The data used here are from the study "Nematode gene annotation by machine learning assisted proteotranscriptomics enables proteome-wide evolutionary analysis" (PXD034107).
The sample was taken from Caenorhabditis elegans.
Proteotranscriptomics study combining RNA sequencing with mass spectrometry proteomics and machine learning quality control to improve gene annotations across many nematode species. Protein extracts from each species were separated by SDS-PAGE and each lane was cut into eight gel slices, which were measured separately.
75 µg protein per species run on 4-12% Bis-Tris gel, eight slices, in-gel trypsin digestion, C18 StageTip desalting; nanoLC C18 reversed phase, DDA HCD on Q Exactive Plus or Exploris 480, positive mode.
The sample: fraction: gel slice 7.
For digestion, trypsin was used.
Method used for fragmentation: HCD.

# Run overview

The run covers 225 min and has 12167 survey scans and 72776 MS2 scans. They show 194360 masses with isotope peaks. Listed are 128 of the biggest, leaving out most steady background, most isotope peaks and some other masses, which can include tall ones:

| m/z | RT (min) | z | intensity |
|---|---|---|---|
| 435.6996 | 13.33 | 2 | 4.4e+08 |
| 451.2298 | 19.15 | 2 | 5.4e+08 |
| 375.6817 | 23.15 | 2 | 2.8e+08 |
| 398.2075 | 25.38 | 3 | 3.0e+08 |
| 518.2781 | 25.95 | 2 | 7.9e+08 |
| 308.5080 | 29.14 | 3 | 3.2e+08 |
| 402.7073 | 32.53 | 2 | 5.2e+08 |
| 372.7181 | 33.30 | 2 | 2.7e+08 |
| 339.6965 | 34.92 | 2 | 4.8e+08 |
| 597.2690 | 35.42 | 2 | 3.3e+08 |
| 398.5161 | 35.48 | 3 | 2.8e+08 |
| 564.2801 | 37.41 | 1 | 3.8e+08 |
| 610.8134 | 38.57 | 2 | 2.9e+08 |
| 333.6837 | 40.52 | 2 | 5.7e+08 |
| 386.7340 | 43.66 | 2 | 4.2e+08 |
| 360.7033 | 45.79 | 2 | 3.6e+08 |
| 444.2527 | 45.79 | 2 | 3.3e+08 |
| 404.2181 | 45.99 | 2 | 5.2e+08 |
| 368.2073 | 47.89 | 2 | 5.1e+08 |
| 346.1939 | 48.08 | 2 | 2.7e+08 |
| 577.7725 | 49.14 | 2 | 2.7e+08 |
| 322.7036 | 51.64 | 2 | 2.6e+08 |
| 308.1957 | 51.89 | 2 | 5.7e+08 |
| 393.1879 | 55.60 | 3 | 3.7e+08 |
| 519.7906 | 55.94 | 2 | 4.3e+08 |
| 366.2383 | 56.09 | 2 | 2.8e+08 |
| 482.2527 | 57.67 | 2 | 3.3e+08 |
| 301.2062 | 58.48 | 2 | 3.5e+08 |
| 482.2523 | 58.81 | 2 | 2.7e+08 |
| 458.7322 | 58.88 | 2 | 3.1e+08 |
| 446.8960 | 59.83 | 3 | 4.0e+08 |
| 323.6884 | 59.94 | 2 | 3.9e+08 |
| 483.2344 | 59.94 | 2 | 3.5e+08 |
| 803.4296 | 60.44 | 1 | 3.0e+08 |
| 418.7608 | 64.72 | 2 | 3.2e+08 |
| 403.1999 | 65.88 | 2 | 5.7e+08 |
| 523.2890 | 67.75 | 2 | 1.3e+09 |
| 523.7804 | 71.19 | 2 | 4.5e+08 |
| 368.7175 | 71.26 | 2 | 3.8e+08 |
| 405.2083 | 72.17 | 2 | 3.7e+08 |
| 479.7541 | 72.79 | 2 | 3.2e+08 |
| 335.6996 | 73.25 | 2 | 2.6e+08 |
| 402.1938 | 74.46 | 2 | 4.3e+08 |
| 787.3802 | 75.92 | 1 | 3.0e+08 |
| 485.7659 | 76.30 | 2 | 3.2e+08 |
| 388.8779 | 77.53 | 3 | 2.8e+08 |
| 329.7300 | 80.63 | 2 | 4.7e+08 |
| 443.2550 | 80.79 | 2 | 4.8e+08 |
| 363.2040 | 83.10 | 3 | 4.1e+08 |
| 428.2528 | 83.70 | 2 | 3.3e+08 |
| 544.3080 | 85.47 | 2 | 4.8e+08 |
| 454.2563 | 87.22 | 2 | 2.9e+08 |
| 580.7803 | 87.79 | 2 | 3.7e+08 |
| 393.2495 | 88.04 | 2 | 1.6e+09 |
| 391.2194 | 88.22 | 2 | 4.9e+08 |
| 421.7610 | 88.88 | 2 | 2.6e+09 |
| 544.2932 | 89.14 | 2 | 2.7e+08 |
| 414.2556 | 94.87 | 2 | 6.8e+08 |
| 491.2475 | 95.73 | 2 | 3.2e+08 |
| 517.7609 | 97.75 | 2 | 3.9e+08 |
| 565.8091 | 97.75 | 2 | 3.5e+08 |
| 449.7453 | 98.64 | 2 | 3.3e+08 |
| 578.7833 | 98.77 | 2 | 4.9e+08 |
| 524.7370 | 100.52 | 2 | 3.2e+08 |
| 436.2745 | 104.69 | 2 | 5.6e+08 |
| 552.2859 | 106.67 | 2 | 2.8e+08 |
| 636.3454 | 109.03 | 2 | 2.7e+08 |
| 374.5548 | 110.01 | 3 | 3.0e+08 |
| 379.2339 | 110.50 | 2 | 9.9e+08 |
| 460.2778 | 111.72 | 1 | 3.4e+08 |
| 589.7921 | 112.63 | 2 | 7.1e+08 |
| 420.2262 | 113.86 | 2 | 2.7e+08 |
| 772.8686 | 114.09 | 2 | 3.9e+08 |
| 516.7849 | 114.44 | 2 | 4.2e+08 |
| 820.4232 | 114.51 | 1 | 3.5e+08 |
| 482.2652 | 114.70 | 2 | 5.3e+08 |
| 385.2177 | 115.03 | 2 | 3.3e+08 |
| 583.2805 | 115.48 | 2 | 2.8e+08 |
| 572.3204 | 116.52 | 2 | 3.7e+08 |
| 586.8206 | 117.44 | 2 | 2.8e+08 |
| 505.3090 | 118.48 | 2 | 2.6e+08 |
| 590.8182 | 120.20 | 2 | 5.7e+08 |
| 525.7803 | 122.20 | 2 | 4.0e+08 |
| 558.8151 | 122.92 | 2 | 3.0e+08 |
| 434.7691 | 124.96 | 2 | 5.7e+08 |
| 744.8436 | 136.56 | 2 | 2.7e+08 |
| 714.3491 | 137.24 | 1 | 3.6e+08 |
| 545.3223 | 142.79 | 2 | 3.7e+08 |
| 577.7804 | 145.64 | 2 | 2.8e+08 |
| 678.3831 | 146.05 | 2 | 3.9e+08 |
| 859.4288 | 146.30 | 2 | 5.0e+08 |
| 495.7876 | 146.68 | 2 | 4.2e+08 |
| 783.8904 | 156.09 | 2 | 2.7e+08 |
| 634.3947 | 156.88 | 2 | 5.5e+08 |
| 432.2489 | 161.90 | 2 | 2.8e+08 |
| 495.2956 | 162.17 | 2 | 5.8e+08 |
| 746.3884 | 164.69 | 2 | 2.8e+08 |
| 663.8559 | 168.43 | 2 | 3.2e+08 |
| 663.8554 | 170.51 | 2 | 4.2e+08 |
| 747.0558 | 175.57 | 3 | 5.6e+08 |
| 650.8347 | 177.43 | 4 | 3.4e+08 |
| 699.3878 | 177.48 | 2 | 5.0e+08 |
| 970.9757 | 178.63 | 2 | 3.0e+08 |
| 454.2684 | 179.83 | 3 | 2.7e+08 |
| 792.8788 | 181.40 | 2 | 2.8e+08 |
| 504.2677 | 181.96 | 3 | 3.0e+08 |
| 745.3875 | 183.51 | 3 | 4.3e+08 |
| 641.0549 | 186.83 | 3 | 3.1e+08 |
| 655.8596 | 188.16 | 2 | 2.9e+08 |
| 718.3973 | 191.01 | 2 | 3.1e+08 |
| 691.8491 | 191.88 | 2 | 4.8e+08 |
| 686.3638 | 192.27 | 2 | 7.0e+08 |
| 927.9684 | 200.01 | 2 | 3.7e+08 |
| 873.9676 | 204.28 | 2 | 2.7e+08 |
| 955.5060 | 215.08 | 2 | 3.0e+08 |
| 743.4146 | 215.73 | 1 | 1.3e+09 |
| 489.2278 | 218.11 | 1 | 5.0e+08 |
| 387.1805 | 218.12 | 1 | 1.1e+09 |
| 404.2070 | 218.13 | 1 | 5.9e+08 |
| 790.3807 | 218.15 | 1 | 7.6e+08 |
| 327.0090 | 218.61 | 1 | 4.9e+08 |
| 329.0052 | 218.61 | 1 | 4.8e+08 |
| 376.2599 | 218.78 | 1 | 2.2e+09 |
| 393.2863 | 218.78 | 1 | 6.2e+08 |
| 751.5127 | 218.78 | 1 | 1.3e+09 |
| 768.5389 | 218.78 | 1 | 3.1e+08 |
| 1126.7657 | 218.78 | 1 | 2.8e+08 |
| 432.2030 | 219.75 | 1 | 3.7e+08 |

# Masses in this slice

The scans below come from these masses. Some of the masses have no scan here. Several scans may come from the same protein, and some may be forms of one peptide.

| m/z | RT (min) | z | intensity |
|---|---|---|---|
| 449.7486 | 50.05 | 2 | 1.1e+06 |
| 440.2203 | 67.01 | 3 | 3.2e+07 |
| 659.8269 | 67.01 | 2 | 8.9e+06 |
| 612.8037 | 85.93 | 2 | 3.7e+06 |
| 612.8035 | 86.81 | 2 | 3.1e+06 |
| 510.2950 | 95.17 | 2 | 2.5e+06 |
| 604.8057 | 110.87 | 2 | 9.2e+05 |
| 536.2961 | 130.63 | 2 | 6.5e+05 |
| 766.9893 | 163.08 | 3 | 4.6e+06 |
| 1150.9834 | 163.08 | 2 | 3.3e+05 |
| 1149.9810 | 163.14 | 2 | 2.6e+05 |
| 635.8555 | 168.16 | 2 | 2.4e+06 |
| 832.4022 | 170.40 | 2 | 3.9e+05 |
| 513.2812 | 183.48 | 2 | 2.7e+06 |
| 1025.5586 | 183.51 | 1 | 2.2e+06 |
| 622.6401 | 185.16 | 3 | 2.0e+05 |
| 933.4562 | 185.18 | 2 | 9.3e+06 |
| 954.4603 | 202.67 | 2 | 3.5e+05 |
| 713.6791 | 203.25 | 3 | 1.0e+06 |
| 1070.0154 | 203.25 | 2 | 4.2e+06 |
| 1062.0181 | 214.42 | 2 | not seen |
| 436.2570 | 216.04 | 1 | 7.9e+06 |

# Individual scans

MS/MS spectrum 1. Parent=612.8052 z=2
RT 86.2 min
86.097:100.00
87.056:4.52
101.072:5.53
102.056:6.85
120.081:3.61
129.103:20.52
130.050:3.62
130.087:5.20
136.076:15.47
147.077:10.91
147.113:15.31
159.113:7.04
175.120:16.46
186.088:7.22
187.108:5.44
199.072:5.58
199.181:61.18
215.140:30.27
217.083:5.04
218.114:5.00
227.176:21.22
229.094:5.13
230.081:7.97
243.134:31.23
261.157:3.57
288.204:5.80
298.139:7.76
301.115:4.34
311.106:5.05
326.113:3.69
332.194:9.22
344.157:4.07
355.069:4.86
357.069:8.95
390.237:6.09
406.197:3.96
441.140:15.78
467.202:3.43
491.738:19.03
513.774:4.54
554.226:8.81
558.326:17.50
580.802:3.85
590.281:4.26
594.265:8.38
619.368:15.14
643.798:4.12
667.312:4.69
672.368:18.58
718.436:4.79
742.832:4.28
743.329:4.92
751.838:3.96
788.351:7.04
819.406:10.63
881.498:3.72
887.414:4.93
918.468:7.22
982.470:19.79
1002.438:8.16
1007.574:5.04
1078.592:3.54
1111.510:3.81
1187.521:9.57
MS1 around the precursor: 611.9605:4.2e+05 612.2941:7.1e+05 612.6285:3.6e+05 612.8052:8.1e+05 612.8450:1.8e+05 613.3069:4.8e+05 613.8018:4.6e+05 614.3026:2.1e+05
Shortlist: {"IEYM(+15.99)NPAGSVK": 0.99}
Identified fragments:
m/z 147.113: y1
m/z 390.237: y4
m/z 558.326: y6
m/z 672.368: y7
m/z 819.406: y8
m/z 982.470: y9
m/z 491.738: y9++
m/z 1111.510: y10
m/z 243.134: b2
m/z 406.197: b3
m/z 129.103: y1-H2O
m/z 130.087: y1-NH3
m/z 918.468: y9-CH4SO
m/z 215.140: a2
m/z 580.802: parent-CH4SO++
m/z 159.113: internal SV-CO
m/z 187.108: internal SV
m/z 311.106: internal YM(+15.99)
m/z 86.097: imm. L/I
m/z 87.056: imm. N
m/z 102.056: imm. E
m/z 136.076: imm. Y

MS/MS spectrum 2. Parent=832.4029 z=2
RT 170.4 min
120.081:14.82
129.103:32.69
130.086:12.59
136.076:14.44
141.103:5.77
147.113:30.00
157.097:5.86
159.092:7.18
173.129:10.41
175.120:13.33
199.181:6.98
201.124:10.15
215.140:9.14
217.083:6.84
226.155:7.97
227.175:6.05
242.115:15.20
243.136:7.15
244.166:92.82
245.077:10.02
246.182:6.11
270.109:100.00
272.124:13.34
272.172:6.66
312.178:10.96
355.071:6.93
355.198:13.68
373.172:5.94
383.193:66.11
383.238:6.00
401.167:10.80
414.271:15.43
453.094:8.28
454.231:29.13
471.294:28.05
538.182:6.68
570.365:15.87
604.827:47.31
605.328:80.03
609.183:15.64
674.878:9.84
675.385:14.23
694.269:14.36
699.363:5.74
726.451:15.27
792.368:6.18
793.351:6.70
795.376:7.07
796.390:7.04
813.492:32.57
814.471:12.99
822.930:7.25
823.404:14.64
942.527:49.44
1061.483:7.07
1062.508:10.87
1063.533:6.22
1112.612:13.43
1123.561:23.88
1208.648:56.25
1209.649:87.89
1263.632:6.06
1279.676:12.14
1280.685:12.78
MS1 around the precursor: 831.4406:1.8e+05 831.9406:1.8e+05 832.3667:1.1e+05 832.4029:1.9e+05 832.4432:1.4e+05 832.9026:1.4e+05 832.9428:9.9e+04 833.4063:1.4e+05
Shortlist: {"GVDEC(+47.98)GIESGVVGGIPK": 0.90}
Identified fragments:
m/z 147.113: y1
m/z 244.166: y2
m/z 414.271: y4
m/z 471.294: y5
m/z 570.365: y6
m/z 726.451: y8
m/z 813.492: y9
m/z 942.527: y10
m/z 1263.632: y13
m/z 157.097: b2
m/z 272.124: b3
m/z 401.167: b4
m/z 609.183: b6
m/z 130.086: y1-NH3
m/z 226.155: y2-H2O
m/z 795.376: y16-NH3++
m/z 129.103: a2
m/z 373.172: a4
m/z 453.094: internal DEC(+47.98)G

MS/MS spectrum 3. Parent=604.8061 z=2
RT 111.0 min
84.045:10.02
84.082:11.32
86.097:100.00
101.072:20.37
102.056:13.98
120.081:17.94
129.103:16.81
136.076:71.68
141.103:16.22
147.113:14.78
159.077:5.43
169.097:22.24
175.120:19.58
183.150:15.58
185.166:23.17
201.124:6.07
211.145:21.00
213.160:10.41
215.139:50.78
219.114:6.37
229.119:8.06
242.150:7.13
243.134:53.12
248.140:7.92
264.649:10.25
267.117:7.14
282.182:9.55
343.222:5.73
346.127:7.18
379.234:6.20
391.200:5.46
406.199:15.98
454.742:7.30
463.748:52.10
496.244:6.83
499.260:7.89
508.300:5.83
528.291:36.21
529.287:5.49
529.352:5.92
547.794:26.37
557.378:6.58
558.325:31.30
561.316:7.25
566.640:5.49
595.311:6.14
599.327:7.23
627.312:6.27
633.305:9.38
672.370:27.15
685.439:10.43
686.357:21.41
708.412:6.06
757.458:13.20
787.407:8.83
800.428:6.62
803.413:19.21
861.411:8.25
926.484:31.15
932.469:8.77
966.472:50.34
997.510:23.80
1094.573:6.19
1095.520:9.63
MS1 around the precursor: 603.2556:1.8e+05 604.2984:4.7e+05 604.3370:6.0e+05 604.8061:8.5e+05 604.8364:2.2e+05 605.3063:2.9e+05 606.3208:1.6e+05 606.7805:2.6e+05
Relative to scan 1, this peptide measures about 16.00 Da lighter. The peaks in common include that scan's b2, b3, y1, y6 and y7. Moved by the same mass: scan 1's y8 to 803.413, y9 to 966.472, y10 to 1095.520.
Shortlist: {"IEYMNPAGSVK": 0.99}
Identified fragments:
m/z 147.113: y1
m/z 558.325: y6
m/z 672.370: y7
m/z 803.413: y8
m/z 966.472: y9
m/z 1095.520: y10
m/z 243.134: b2
m/z 406.199: b3
m/z 129.103: y1-H2O
m/z 215.139: a2
m/z 141.103: internal PA-CO
m/z 169.097: internal PA
m/z 84.045: imm. E-H2O
m/z 84.082: imm. K-NH3
m/z 86.097: imm. L/I
m/z 102.056: imm. E
m/z 136.076: imm. Y

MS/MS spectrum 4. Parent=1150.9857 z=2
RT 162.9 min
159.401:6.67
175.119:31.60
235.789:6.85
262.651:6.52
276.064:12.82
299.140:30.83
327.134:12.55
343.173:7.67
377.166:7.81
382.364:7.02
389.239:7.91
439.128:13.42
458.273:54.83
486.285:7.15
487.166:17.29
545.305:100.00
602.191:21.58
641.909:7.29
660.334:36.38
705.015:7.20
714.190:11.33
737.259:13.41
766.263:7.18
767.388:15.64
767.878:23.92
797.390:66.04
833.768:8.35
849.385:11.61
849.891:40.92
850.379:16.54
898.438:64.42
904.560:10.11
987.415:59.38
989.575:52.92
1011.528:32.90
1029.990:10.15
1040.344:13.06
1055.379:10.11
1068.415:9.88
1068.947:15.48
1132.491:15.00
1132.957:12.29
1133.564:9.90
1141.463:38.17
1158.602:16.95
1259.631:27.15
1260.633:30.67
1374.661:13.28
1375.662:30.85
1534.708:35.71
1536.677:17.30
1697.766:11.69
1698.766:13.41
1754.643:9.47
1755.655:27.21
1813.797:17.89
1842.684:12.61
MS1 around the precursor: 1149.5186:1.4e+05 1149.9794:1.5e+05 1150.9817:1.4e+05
Shortlist: {"YYC(+57.02)DYC(+57.02)DTFLTHDSPSVR isolated at M+2": 0.99}
Identified fragments:
m/z 175.119: y1
m/z 458.273: y4
m/z 545.305: y5
m/z 660.334: y6
m/z 797.390: y7
m/z 898.438: y8
m/z 1011.528: y9
m/z 1158.602: y10
m/z 1259.631: y11
m/z 1374.661: y12
m/z 1534.708: y13
m/z 1697.766: y14
m/z 849.385: y14++
m/z 327.134: b2
m/z 487.166: b3
m/z 602.191: b4
m/z 1754.643: b13
m/z 299.140: a2
m/z 1141.463: parent-NH3++
m/z 276.064: internal C(+57.02)D
m/z 439.128: internal YC(+57.02)D
m/z 849.891: y14++ 13C
m/z 1260.633: y11 13C
m/z 1375.662: y12 13C
m/z 1698.766: y14 13C
m/z 1755.655: b13 13C

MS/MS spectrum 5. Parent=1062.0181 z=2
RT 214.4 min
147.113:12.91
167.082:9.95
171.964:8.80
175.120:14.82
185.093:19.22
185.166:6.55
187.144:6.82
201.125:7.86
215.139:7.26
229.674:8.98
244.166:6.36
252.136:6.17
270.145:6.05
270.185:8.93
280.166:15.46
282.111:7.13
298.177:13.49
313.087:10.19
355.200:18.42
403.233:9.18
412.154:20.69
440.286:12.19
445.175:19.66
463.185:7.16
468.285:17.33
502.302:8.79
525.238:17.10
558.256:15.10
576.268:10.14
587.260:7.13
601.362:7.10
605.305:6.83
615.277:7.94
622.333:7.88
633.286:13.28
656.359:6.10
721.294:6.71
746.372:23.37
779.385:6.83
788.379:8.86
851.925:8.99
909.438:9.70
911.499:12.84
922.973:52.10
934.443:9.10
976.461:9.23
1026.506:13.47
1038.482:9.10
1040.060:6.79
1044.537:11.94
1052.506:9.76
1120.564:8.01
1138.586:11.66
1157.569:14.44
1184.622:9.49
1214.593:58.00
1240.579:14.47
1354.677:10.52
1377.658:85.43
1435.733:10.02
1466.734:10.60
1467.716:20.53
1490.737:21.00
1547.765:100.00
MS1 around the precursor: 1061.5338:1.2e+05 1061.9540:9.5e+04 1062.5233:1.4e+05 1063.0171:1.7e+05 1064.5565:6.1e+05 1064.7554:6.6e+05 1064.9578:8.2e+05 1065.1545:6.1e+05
Shortlist: {"YDPSIGIYGMDFYVVLDR": 0.99}
Identified fragments:
m/z 175.120: y1
m/z 403.233: y3
m/z 502.302: y4
m/z 601.362: y5
m/z 911.499: y7
m/z 1157.569: y9
m/z 1214.593: y10
m/z 1377.658: y11
m/z 1490.737: y12
m/z 1547.765: y13
m/z 922.973: y16++
m/z 463.185: b4
m/z 576.268: b5
m/z 633.286: b6
m/z 746.372: b7
m/z 909.438: b8
m/z 445.175: b4-H2O
m/z 558.256: b5-H2O
m/z 615.277: b6-H2O
m/z 167.082: internal PS-H2O
m/z 185.093: internal PS
m/z 201.125: internal SI
m/z 280.166: internal PSI-H2O
m/z 298.177: internal PSI
m/z 355.200: internal PSIG
m/z 468.285: internal PSIGI
m/z 525.238: internal DFYV

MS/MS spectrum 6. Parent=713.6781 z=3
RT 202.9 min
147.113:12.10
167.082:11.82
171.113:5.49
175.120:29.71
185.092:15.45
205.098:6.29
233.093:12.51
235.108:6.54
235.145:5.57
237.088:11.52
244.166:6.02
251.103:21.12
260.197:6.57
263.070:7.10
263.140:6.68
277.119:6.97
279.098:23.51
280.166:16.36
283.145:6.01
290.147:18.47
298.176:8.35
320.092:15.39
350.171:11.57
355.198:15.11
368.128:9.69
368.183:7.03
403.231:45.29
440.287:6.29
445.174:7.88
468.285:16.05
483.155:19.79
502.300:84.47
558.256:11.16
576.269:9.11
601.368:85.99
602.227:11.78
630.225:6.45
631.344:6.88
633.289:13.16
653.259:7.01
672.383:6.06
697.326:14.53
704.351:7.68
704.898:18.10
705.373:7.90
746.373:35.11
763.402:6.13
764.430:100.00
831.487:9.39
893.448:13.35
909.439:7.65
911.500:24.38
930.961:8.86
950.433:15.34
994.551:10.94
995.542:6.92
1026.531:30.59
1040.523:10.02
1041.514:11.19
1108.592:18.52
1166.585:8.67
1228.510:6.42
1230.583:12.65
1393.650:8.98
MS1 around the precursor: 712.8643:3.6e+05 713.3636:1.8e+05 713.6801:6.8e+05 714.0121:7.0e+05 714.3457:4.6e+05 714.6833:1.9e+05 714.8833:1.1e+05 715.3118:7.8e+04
Compared with scan 5, this peptide measures about 15.99 Da heavier. The peaks in common include that scan's b6, b7, b8, y1, y3, y4, y5 and y7. Moved by the same mass, divided by the ion's charge: that scan's y10 to 1230.583, y11 to 1393.650, y16++ to 930.961.
Shortlist: {"YDPSIGIYGM(+15.99)DFYVVLDR": 0.99}
Identified fragments:
m/z 175.120: y1
m/z 290.147: y2
m/z 403.231: y3
m/z 502.300: y4
m/z 601.368: y5
m/z 764.430: y6
m/z 911.500: y7
m/z 1026.531: y8
m/z 1230.583: y10
m/z 1393.650: y11
m/z 697.326: y11++
m/z 930.961: y16++
m/z 279.098: b2
m/z 576.269: b5
m/z 633.289: b6
m/z 746.373: b7
m/z 909.439: b8
m/z 1166.585: y10-CH4SO
m/z 445.174: b4-H2O
m/z 558.256: b5-H2O
m/z 251.103: a2
m/z 167.082: internal PS-H2O
m/z 171.113: internal IG
m/z 185.092: internal PS
m/z 235.145: internal YV-CO
m/z 263.070: internal M(+15.99)D
m/z 263.140: internal YV
m/z 280.166: internal PSI-H2O
m/z 298.176: internal PSI
m/z 320.092: internal GM(+15.99)D
m/z 355.198: internal PSIG
m/z 368.128: internal YGM(+15.99)
m/z 468.285: internal PSIGI
m/z 483.155: internal YGM(+15.99)D
m/z 631.344: internal PSIGIY

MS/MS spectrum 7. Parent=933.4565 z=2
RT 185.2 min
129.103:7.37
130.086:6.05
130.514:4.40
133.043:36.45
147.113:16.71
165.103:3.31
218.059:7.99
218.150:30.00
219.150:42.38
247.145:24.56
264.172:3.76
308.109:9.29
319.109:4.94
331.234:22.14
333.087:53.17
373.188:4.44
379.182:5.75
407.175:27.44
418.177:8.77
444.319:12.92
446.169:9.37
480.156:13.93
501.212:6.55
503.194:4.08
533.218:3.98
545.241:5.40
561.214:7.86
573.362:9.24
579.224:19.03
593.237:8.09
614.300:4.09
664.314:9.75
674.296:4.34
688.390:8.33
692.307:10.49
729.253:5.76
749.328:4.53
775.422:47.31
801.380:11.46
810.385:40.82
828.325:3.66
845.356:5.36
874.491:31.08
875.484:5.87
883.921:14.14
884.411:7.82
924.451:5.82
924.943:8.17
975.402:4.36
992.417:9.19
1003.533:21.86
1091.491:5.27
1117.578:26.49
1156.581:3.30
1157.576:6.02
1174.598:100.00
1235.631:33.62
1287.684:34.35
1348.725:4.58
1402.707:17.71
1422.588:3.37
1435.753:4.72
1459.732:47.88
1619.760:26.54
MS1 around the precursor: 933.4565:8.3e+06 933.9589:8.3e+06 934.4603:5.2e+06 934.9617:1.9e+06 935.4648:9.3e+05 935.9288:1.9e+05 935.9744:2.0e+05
Shortlist: {"VFC(+57.02)GDLGNEVSDELLAK": 0.99}
Identified fragments:
m/z 147.113: y1
m/z 218.150: y2
m/z 331.234: y3
m/z 444.319: y4
m/z 573.362: y5
m/z 688.390: y6
m/z 775.422: y7
m/z 874.491: y8
m/z 1003.533: y9
m/z 1117.578: y10
m/z 1174.598: y11
m/z 1287.684: y12
m/z 1402.707: y13
m/z 1459.732: y14
m/z 1619.760: y15
m/z 810.385: y15++
m/z 883.921: y16++
m/z 247.145: b2
m/z 407.175: b3
m/z 579.224: b5
m/z 692.307: b6
m/z 749.328: b7
m/z 992.417: b9
m/z 1091.491: b10
m/z 1422.588: b13
m/z 129.103: y1-H2O
m/z 130.086: y1-NH3
m/z 1156.581: y11-H2O
m/z 1157.576: y11-NH3
m/z 801.380: y15-H2O++
m/z 561.214: b5-H2O
m/z 674.296: b6-H2O
m/z 845.356: b8-H2O
m/z 219.150: a2
m/z 379.182: a3
m/z 664.314: a6
m/z 924.451: parent-H2O++
m/z 924.943: parent-NH3++
m/z 218.059: internal C(+57.02)G
m/z 308.109: internal FC(+57.02)
m/z 333.087: internal C(+57.02)GD
m/z 446.169: internal C(+57.02)GDL
m/z 480.156: internal FC(+57.02)GD
m/z 133.043: imm. C(cam)

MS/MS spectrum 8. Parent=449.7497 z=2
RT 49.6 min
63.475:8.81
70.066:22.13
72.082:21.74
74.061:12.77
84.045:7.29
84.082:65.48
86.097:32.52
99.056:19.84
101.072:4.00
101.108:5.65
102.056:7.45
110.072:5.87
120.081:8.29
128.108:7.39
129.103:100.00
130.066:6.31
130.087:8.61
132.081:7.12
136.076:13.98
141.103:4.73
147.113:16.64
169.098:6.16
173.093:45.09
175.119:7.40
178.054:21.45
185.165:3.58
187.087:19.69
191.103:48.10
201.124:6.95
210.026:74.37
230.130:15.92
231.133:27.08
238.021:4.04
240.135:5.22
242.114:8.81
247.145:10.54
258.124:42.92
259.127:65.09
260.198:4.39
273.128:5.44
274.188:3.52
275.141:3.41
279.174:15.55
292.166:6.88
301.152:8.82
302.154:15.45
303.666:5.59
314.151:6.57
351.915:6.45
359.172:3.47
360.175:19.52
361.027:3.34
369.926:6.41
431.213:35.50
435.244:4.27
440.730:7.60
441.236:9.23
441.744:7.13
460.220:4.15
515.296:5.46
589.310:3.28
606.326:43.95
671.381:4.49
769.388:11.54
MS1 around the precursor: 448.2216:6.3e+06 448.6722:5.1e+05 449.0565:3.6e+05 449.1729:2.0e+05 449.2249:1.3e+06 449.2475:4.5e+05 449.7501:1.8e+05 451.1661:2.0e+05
Shortlist: not identified

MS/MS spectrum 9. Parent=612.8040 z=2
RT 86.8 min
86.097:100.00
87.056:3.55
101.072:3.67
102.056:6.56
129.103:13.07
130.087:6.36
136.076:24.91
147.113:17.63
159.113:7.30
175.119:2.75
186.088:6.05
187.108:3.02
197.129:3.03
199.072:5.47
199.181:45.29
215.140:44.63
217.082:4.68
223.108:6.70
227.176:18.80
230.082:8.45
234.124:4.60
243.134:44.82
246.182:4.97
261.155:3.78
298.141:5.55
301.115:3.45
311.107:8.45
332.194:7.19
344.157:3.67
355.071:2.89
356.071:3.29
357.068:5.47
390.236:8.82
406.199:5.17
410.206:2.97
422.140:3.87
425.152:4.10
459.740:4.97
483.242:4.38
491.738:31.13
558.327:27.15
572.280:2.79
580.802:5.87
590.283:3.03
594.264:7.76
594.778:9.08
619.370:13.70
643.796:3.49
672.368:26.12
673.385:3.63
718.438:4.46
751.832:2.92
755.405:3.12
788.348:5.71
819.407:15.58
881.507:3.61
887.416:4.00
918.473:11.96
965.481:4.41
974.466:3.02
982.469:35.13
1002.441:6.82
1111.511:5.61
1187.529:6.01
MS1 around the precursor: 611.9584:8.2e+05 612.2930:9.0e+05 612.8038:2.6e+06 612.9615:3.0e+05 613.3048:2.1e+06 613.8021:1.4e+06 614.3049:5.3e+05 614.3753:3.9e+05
Same precursor as scan 1. Shared peaks include that scan's y1, y4, y6, y7, y8, y9, y9++ and y10.
Shortlist: {"IEYM(+15.99)NPAGSVK": 0.99}
Identified fragments:
m/z 147.113: y1
m/z 246.182: y2
m/z 390.236: y4
m/z 558.327: y6
m/z 672.368: y7
m/z 819.407: y8
m/z 410.206: y8++
m/z 982.469: y9
m/z 491.738: y9++
m/z 1111.511: y10
m/z 243.134: b2
m/z 406.199: b3
m/z 129.103: y1-H2O
m/z 130.087: y1-NH3
m/z 755.405: y8-CH4SO
m/z 918.473: y9-CH4SO
m/z 459.740: y9-CH4SO++
m/z 215.140: a2
m/z 580.802: parent-CH4SO++
m/z 159.113: internal SV-CO
m/z 187.108: internal SV
m/z 311.107: internal YM(+15.99)
m/z 425.152: internal YM(+15.99)N
m/z 86.097: imm. L/I
m/z 87.056: imm. N
m/z 102.056: imm. E
m/z 136.076: imm. Y

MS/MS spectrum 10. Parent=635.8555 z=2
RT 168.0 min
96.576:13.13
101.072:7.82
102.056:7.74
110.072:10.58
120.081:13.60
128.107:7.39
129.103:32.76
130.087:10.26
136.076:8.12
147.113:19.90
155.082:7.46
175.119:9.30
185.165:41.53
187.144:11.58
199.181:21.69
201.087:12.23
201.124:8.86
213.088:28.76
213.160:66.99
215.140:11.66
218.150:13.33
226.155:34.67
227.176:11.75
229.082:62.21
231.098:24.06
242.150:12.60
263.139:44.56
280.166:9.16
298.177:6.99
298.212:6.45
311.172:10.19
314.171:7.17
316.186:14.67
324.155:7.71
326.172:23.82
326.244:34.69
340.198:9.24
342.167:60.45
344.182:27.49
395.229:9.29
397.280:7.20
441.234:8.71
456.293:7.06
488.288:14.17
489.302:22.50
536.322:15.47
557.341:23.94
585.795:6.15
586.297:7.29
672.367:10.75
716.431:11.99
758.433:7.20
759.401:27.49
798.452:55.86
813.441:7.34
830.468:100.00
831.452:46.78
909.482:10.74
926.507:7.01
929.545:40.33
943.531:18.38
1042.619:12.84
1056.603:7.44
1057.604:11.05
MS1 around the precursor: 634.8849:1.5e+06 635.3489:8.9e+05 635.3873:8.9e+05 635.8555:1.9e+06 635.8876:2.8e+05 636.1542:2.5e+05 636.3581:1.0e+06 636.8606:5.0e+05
Shortlist: {"(+42.01)-ADLVNNLGTIAK": 0.80, "other": 0.20}
Identified fragments:
m/z 147.113: y1
m/z 218.150: y2
m/z 489.302: y5
m/z 716.431: y7
m/z 830.468: y8
m/z 929.545: y9
m/z 1042.619: y10
m/z 229.082: b2
m/z 342.167: b3
m/z 441.234: b4
m/z 129.103: y1-H2O
m/z 130.087: y1-NH3
m/z 201.124: y2-NH3
m/z 813.441: y8-NH3
m/z 324.155: b3-H2O
m/z 201.087: a2
m/z 314.171: a3

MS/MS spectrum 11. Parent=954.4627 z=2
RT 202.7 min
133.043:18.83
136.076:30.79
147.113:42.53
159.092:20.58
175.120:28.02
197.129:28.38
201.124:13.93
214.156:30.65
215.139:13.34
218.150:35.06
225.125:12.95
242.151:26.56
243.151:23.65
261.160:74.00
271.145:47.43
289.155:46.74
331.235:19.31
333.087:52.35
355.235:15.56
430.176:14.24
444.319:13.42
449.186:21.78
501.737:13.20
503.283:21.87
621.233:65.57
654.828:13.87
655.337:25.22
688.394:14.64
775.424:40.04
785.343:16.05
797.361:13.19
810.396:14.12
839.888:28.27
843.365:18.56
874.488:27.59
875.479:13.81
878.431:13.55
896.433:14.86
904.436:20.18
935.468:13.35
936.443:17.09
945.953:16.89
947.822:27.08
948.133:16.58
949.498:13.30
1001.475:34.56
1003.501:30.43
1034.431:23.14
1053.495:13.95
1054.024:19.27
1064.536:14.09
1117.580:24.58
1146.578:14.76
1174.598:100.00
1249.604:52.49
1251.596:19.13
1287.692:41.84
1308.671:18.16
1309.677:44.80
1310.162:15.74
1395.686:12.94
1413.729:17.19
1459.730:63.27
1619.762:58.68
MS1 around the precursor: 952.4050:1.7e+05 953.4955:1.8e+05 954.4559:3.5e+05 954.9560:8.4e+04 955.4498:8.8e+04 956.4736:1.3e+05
Relative to scan 7, this peptide measures about 42.01 Da heavier. Shared peaks include that scan's y6, y7, y8, y10, y11, y12, y14 and y15. Moved by the same mass: scan 7's b2 to 289.155, b3 to 449.186, b5 to 621.233, b9 to 1034.431.
Shortlist: {"(+42.01)-VFC(+57.02)GDLGNEVSDELLAK": 0.75, "other": 0.25}
Identified fragments:
m/z 147.113: y1
m/z 218.150: y2
m/z 331.235: y3
m/z 444.319: y4
m/z 688.394: y6
m/z 775.424: y7
m/z 874.488: y8
m/z 1117.580: y10
m/z 1174.598: y11
m/z 1287.692: y12
m/z 1459.730: y14
m/z 1619.762: y15
m/z 289.155: b2
m/z 449.186: b3
m/z 621.233: b5
m/z 1034.431: b9
m/z 201.124: y2-NH3
m/z 271.145: b2-H2O
m/z 261.160: a2
m/z 945.953: parent-NH3++
m/z 333.087: internal C(+57.02)GD
m/z 133.043: imm. C(cam)

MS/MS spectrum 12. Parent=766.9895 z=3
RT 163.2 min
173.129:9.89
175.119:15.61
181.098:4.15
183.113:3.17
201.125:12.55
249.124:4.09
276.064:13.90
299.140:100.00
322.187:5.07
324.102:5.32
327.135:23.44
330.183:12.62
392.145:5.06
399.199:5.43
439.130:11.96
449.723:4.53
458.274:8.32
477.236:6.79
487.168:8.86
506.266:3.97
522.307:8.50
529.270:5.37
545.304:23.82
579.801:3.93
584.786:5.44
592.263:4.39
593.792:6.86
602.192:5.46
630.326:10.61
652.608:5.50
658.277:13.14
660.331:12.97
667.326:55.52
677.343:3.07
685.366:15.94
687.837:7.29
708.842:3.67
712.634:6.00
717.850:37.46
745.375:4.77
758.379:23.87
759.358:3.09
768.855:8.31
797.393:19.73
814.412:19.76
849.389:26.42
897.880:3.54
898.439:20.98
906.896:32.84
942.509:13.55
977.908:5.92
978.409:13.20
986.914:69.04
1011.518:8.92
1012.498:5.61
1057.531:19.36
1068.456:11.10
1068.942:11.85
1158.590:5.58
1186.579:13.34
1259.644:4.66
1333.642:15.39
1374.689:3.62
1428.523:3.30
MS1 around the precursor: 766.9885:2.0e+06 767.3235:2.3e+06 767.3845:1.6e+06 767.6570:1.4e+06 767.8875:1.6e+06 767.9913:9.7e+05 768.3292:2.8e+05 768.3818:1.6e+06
Shortlist: {"YYC(+57.02)DYC(+57.02)DTFLTHDSPSVR": 0.99}
Identified fragments:
m/z 175.119: y1
m/z 458.274: y4
m/z 545.304: y5
m/z 660.331: y6
m/z 797.393: y7
m/z 399.199: y7++
m/z 898.439: y8
m/z 449.723: y8++
m/z 1011.518: y9
m/z 506.266: y9++
m/z 1158.590: y10
m/z 579.801: y10++
m/z 1259.644: y11
m/z 630.326: y11++
m/z 687.837: y12++
m/z 849.389: y14++
m/z 906.896: y15++
m/z 986.914: y16++
m/z 658.277: y16+++
m/z 1068.456: y17++
m/z 712.634: y17+++
m/z 327.135: b2
m/z 487.168: b3
m/z 602.192: b4
m/z 977.908: y16-H2O++
m/z 978.409: y16-NH3++
m/z 299.140: a2
m/z 249.124: internal TF
m/z 276.064: internal C(+57.02)D
m/z 324.102: internal YC(+57.02)
m/z 439.130: internal YC(+57.02)D
m/z 477.236: internal DTFL

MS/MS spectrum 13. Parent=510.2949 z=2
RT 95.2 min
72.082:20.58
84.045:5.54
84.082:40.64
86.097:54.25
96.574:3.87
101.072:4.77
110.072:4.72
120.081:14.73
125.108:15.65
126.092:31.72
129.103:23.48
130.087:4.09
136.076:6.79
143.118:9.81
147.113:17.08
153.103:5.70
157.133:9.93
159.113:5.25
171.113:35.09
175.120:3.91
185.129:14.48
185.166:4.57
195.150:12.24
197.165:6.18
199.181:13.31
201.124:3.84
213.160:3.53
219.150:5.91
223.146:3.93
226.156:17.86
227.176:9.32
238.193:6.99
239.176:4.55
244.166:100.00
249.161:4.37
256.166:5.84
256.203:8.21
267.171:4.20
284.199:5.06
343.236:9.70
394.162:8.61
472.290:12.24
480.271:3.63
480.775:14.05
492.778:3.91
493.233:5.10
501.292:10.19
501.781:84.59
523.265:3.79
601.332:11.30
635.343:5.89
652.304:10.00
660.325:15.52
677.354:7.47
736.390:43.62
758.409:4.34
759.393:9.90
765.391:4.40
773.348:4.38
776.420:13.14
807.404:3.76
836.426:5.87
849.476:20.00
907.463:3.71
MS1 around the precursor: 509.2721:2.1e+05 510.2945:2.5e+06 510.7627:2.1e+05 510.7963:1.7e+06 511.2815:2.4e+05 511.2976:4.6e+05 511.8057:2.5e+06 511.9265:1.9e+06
Shortlist: {"(+42.01)-KLTYIDPK": 0.90}
Identified fragments:
m/z 147.113: y1
m/z 244.166: y2
m/z 635.343: y5
m/z 736.390: y6
m/z 849.476: y7
m/z 171.113: b1
m/z 284.199: b2
m/z 776.420: b6
m/z 129.103: y1-H2O
m/z 130.087: y1-NH3
m/z 226.156: y2-H2O
m/z 267.171: b2-NH3
m/z 758.409: b6-H2O
m/z 759.393: b6-NH3
m/z 143.118: a1
m/z 256.203: a2
m/z 501.292: parent-H2O++
m/z 501.781: parent-NH3++
m/z 493.233: internal TYID
m/z 84.082: imm. K-NH3
m/z 86.097: imm. L/I
m/z 136.076: imm. Y

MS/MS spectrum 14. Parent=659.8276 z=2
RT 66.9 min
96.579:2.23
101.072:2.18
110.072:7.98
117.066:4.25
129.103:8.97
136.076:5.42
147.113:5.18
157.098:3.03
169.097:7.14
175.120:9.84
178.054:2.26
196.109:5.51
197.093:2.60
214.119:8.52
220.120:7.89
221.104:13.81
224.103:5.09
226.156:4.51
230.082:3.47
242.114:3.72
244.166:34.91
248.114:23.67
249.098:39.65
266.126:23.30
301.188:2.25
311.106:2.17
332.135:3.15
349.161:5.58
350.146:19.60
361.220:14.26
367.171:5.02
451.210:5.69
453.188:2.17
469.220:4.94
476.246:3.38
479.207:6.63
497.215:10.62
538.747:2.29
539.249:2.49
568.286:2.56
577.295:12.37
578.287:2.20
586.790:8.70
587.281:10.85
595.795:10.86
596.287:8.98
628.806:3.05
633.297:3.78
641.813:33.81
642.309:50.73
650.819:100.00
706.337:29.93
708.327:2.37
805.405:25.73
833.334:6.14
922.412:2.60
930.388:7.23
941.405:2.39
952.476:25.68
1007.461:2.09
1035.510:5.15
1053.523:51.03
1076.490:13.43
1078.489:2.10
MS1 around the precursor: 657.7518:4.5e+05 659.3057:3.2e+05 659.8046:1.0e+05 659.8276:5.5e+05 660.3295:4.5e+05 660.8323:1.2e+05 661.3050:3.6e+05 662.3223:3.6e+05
Shortlist: {"QHTFVETDSVR": 0.99}
Identified fragments:
m/z 175.120: y1
m/z 361.220: y3
m/z 476.246: y4
m/z 577.295: y5
m/z 706.337: y6
m/z 805.405: y7
m/z 952.476: y8
m/z 1053.523: y9
m/z 595.795: y10++
m/z 266.126: b2
m/z 367.171: b3
m/z 1035.510: y9-H2O
m/z 586.790: y10-H2O++
m/z 587.281: y10-NH3++
m/z 248.114: b2-H2O
m/z 249.098: b2-NH3
m/z 349.161: b3-H2O
m/z 350.146: b3-NH3
m/z 497.215: b4-NH3
m/z 596.287: b5-NH3
m/z 941.405: b8-NH3
m/z 101.072: a1
m/z 650.819: parent-H2O++
m/z 110.072: imm. H

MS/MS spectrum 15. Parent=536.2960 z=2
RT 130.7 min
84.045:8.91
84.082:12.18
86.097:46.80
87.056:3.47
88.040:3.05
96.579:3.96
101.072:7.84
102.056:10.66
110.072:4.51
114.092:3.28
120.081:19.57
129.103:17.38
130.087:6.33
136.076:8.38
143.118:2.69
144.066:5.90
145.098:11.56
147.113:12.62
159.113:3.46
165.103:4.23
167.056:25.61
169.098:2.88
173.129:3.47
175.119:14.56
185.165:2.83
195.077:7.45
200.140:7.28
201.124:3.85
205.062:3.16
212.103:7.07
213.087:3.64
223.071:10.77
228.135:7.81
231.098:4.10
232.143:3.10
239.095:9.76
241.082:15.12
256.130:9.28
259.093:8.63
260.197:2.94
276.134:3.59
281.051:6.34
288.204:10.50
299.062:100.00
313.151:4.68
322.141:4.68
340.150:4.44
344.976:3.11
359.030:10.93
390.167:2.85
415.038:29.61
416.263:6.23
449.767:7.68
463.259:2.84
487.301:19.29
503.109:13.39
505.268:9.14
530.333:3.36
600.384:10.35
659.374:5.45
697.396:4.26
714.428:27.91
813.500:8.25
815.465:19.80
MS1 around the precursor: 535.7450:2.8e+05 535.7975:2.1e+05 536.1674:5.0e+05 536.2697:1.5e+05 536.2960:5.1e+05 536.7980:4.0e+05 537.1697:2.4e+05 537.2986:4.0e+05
Shortlist: {"(+42.01)-ESVNLAQIR": 0.80, "other": 0.20}
Identified fragments:
m/z 175.119: y1
m/z 288.204: y2
m/z 416.263: y3
m/z 487.301: y4
m/z 600.384: y5
m/z 714.428: y6
m/z 813.500: y7
m/z 259.093: b2
m/z 697.396: y6-NH3
m/z 241.082: b2-H2O
m/z 340.150: b3-H2O
m/z 144.066: a1
m/z 231.098: a2
m/z 84.045: imm. E-H2O
m/z 86.097: imm. L/I
m/z 87.056: imm. N
m/z 101.072: imm. Q
m/z 102.056: imm. E

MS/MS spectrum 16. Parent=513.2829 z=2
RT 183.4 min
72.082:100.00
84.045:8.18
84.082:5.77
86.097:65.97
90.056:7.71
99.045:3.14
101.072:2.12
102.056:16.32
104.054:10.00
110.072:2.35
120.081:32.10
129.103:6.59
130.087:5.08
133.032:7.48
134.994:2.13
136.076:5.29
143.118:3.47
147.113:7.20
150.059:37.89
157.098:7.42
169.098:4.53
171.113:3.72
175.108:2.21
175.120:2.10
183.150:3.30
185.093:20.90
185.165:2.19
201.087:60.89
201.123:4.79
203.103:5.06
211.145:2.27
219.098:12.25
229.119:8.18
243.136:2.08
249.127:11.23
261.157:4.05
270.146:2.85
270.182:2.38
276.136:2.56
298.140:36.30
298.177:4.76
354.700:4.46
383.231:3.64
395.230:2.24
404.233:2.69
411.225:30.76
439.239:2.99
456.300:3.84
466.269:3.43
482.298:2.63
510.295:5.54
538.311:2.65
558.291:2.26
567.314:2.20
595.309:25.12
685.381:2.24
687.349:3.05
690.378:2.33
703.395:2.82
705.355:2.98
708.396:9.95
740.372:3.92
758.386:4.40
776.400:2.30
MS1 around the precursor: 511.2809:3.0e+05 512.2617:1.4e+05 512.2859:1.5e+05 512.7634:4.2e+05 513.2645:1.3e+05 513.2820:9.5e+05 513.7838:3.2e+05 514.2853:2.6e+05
Shortlist: {"SPLPAELVEA": 0.99}
Identified fragments:
m/z 90.056: y1
m/z 219.098: y2
m/z 185.093: b2
m/z 298.177: b3
m/z 395.230: b4
m/z 466.269: b5
m/z 595.309: b6
m/z 708.396: b7
m/z 201.087: y2-H2O
m/z 690.378: b7-H2O
m/z 157.098: a2
m/z 270.182: a3
m/z 567.314: a6
m/z 169.098: internal PA
m/z 183.150: internal PL-CO
m/z 201.123: internal VE-CO
m/z 211.145: internal PL
m/z 229.119: internal VE
m/z 243.136: internal EL
m/z 298.140: internal PAE
m/z 411.225: internal LPAE
m/z 510.295: internal PAELV
m/z 72.082: imm. V
m/z 84.045: imm. E-H2O
m/z 86.097: imm. L/I
m/z 102.056: imm. E

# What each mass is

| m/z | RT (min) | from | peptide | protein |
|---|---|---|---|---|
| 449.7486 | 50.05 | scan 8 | unlabelled | - |
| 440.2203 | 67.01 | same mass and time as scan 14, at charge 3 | QHTFVETDSVR | copd-1 |
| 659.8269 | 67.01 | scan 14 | QHTFVETDSVR | copd-1 |
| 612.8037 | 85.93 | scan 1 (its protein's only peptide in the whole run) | IEYM(+15.99)NPAGSVK | cysl-1 (rests on one peptide) |
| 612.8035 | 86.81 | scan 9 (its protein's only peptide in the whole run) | IEYM(+15.99)NPAGSVK | cysl-1 (rests on one peptide) |
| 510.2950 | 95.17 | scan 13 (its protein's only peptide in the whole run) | (+42.01)-KLTYIDPK | 60S ribosomal protein L23 (H2KZ52) (rests on one peptide) |
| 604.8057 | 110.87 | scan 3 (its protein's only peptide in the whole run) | IEYMNPAGSVK | cysl-1 (rests on one peptide) |
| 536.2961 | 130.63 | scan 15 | (+42.01)-ESVNLAQIR (uncertain) | copd-1, if the peptide is right |
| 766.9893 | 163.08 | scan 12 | YYC(+57.02)DYC(+57.02)DTFLTHDSPSVR | snrp-3 |
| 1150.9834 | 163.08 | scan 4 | YYC(+57.02)DYC(+57.02)DTFLTHDSPSVR isolated at M+2 | snrp-3 |
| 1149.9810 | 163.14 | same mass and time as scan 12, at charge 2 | YYC(+57.02)DYC(+57.02)DTFLTHDSPSVR | snrp-3 |
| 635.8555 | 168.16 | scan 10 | (+42.01)-ADLVNNLGTIAK (uncertain) | hsp-90, if the peptide is right |
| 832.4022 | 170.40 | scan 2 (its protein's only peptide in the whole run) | GVDEC(+47.98)GIESGVVGGIPK | cpr-6 (rests on one peptide) |
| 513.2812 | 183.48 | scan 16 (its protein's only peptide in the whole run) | SPLPAELVEA | znf-706 (rests on one peptide) |
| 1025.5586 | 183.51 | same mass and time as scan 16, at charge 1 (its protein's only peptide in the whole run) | SPLPAELVEA | znf-706 (rests on one peptide) |
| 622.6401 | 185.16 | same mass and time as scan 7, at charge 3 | VFC(+57.02)GDLGNEVSDELLAK | rbm-42 |
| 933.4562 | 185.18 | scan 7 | VFC(+57.02)GDLGNEVSDELLAK | rbm-42 |
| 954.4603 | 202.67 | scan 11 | (+42.01)-VFC(+57.02)GDLGNEVSDELLAK (uncertain) | rbm-42, if the peptide is right |
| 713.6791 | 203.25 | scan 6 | YDPSIGIYGM(+15.99)DFYVVLDR | rpl-11.2 |
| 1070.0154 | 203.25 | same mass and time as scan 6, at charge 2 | YDPSIGIYGM(+15.99)DFYVVLDR | rpl-11.2 |
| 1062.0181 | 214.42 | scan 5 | YDPSIGIYGMDFYVVLDR | rpl-11.2 |
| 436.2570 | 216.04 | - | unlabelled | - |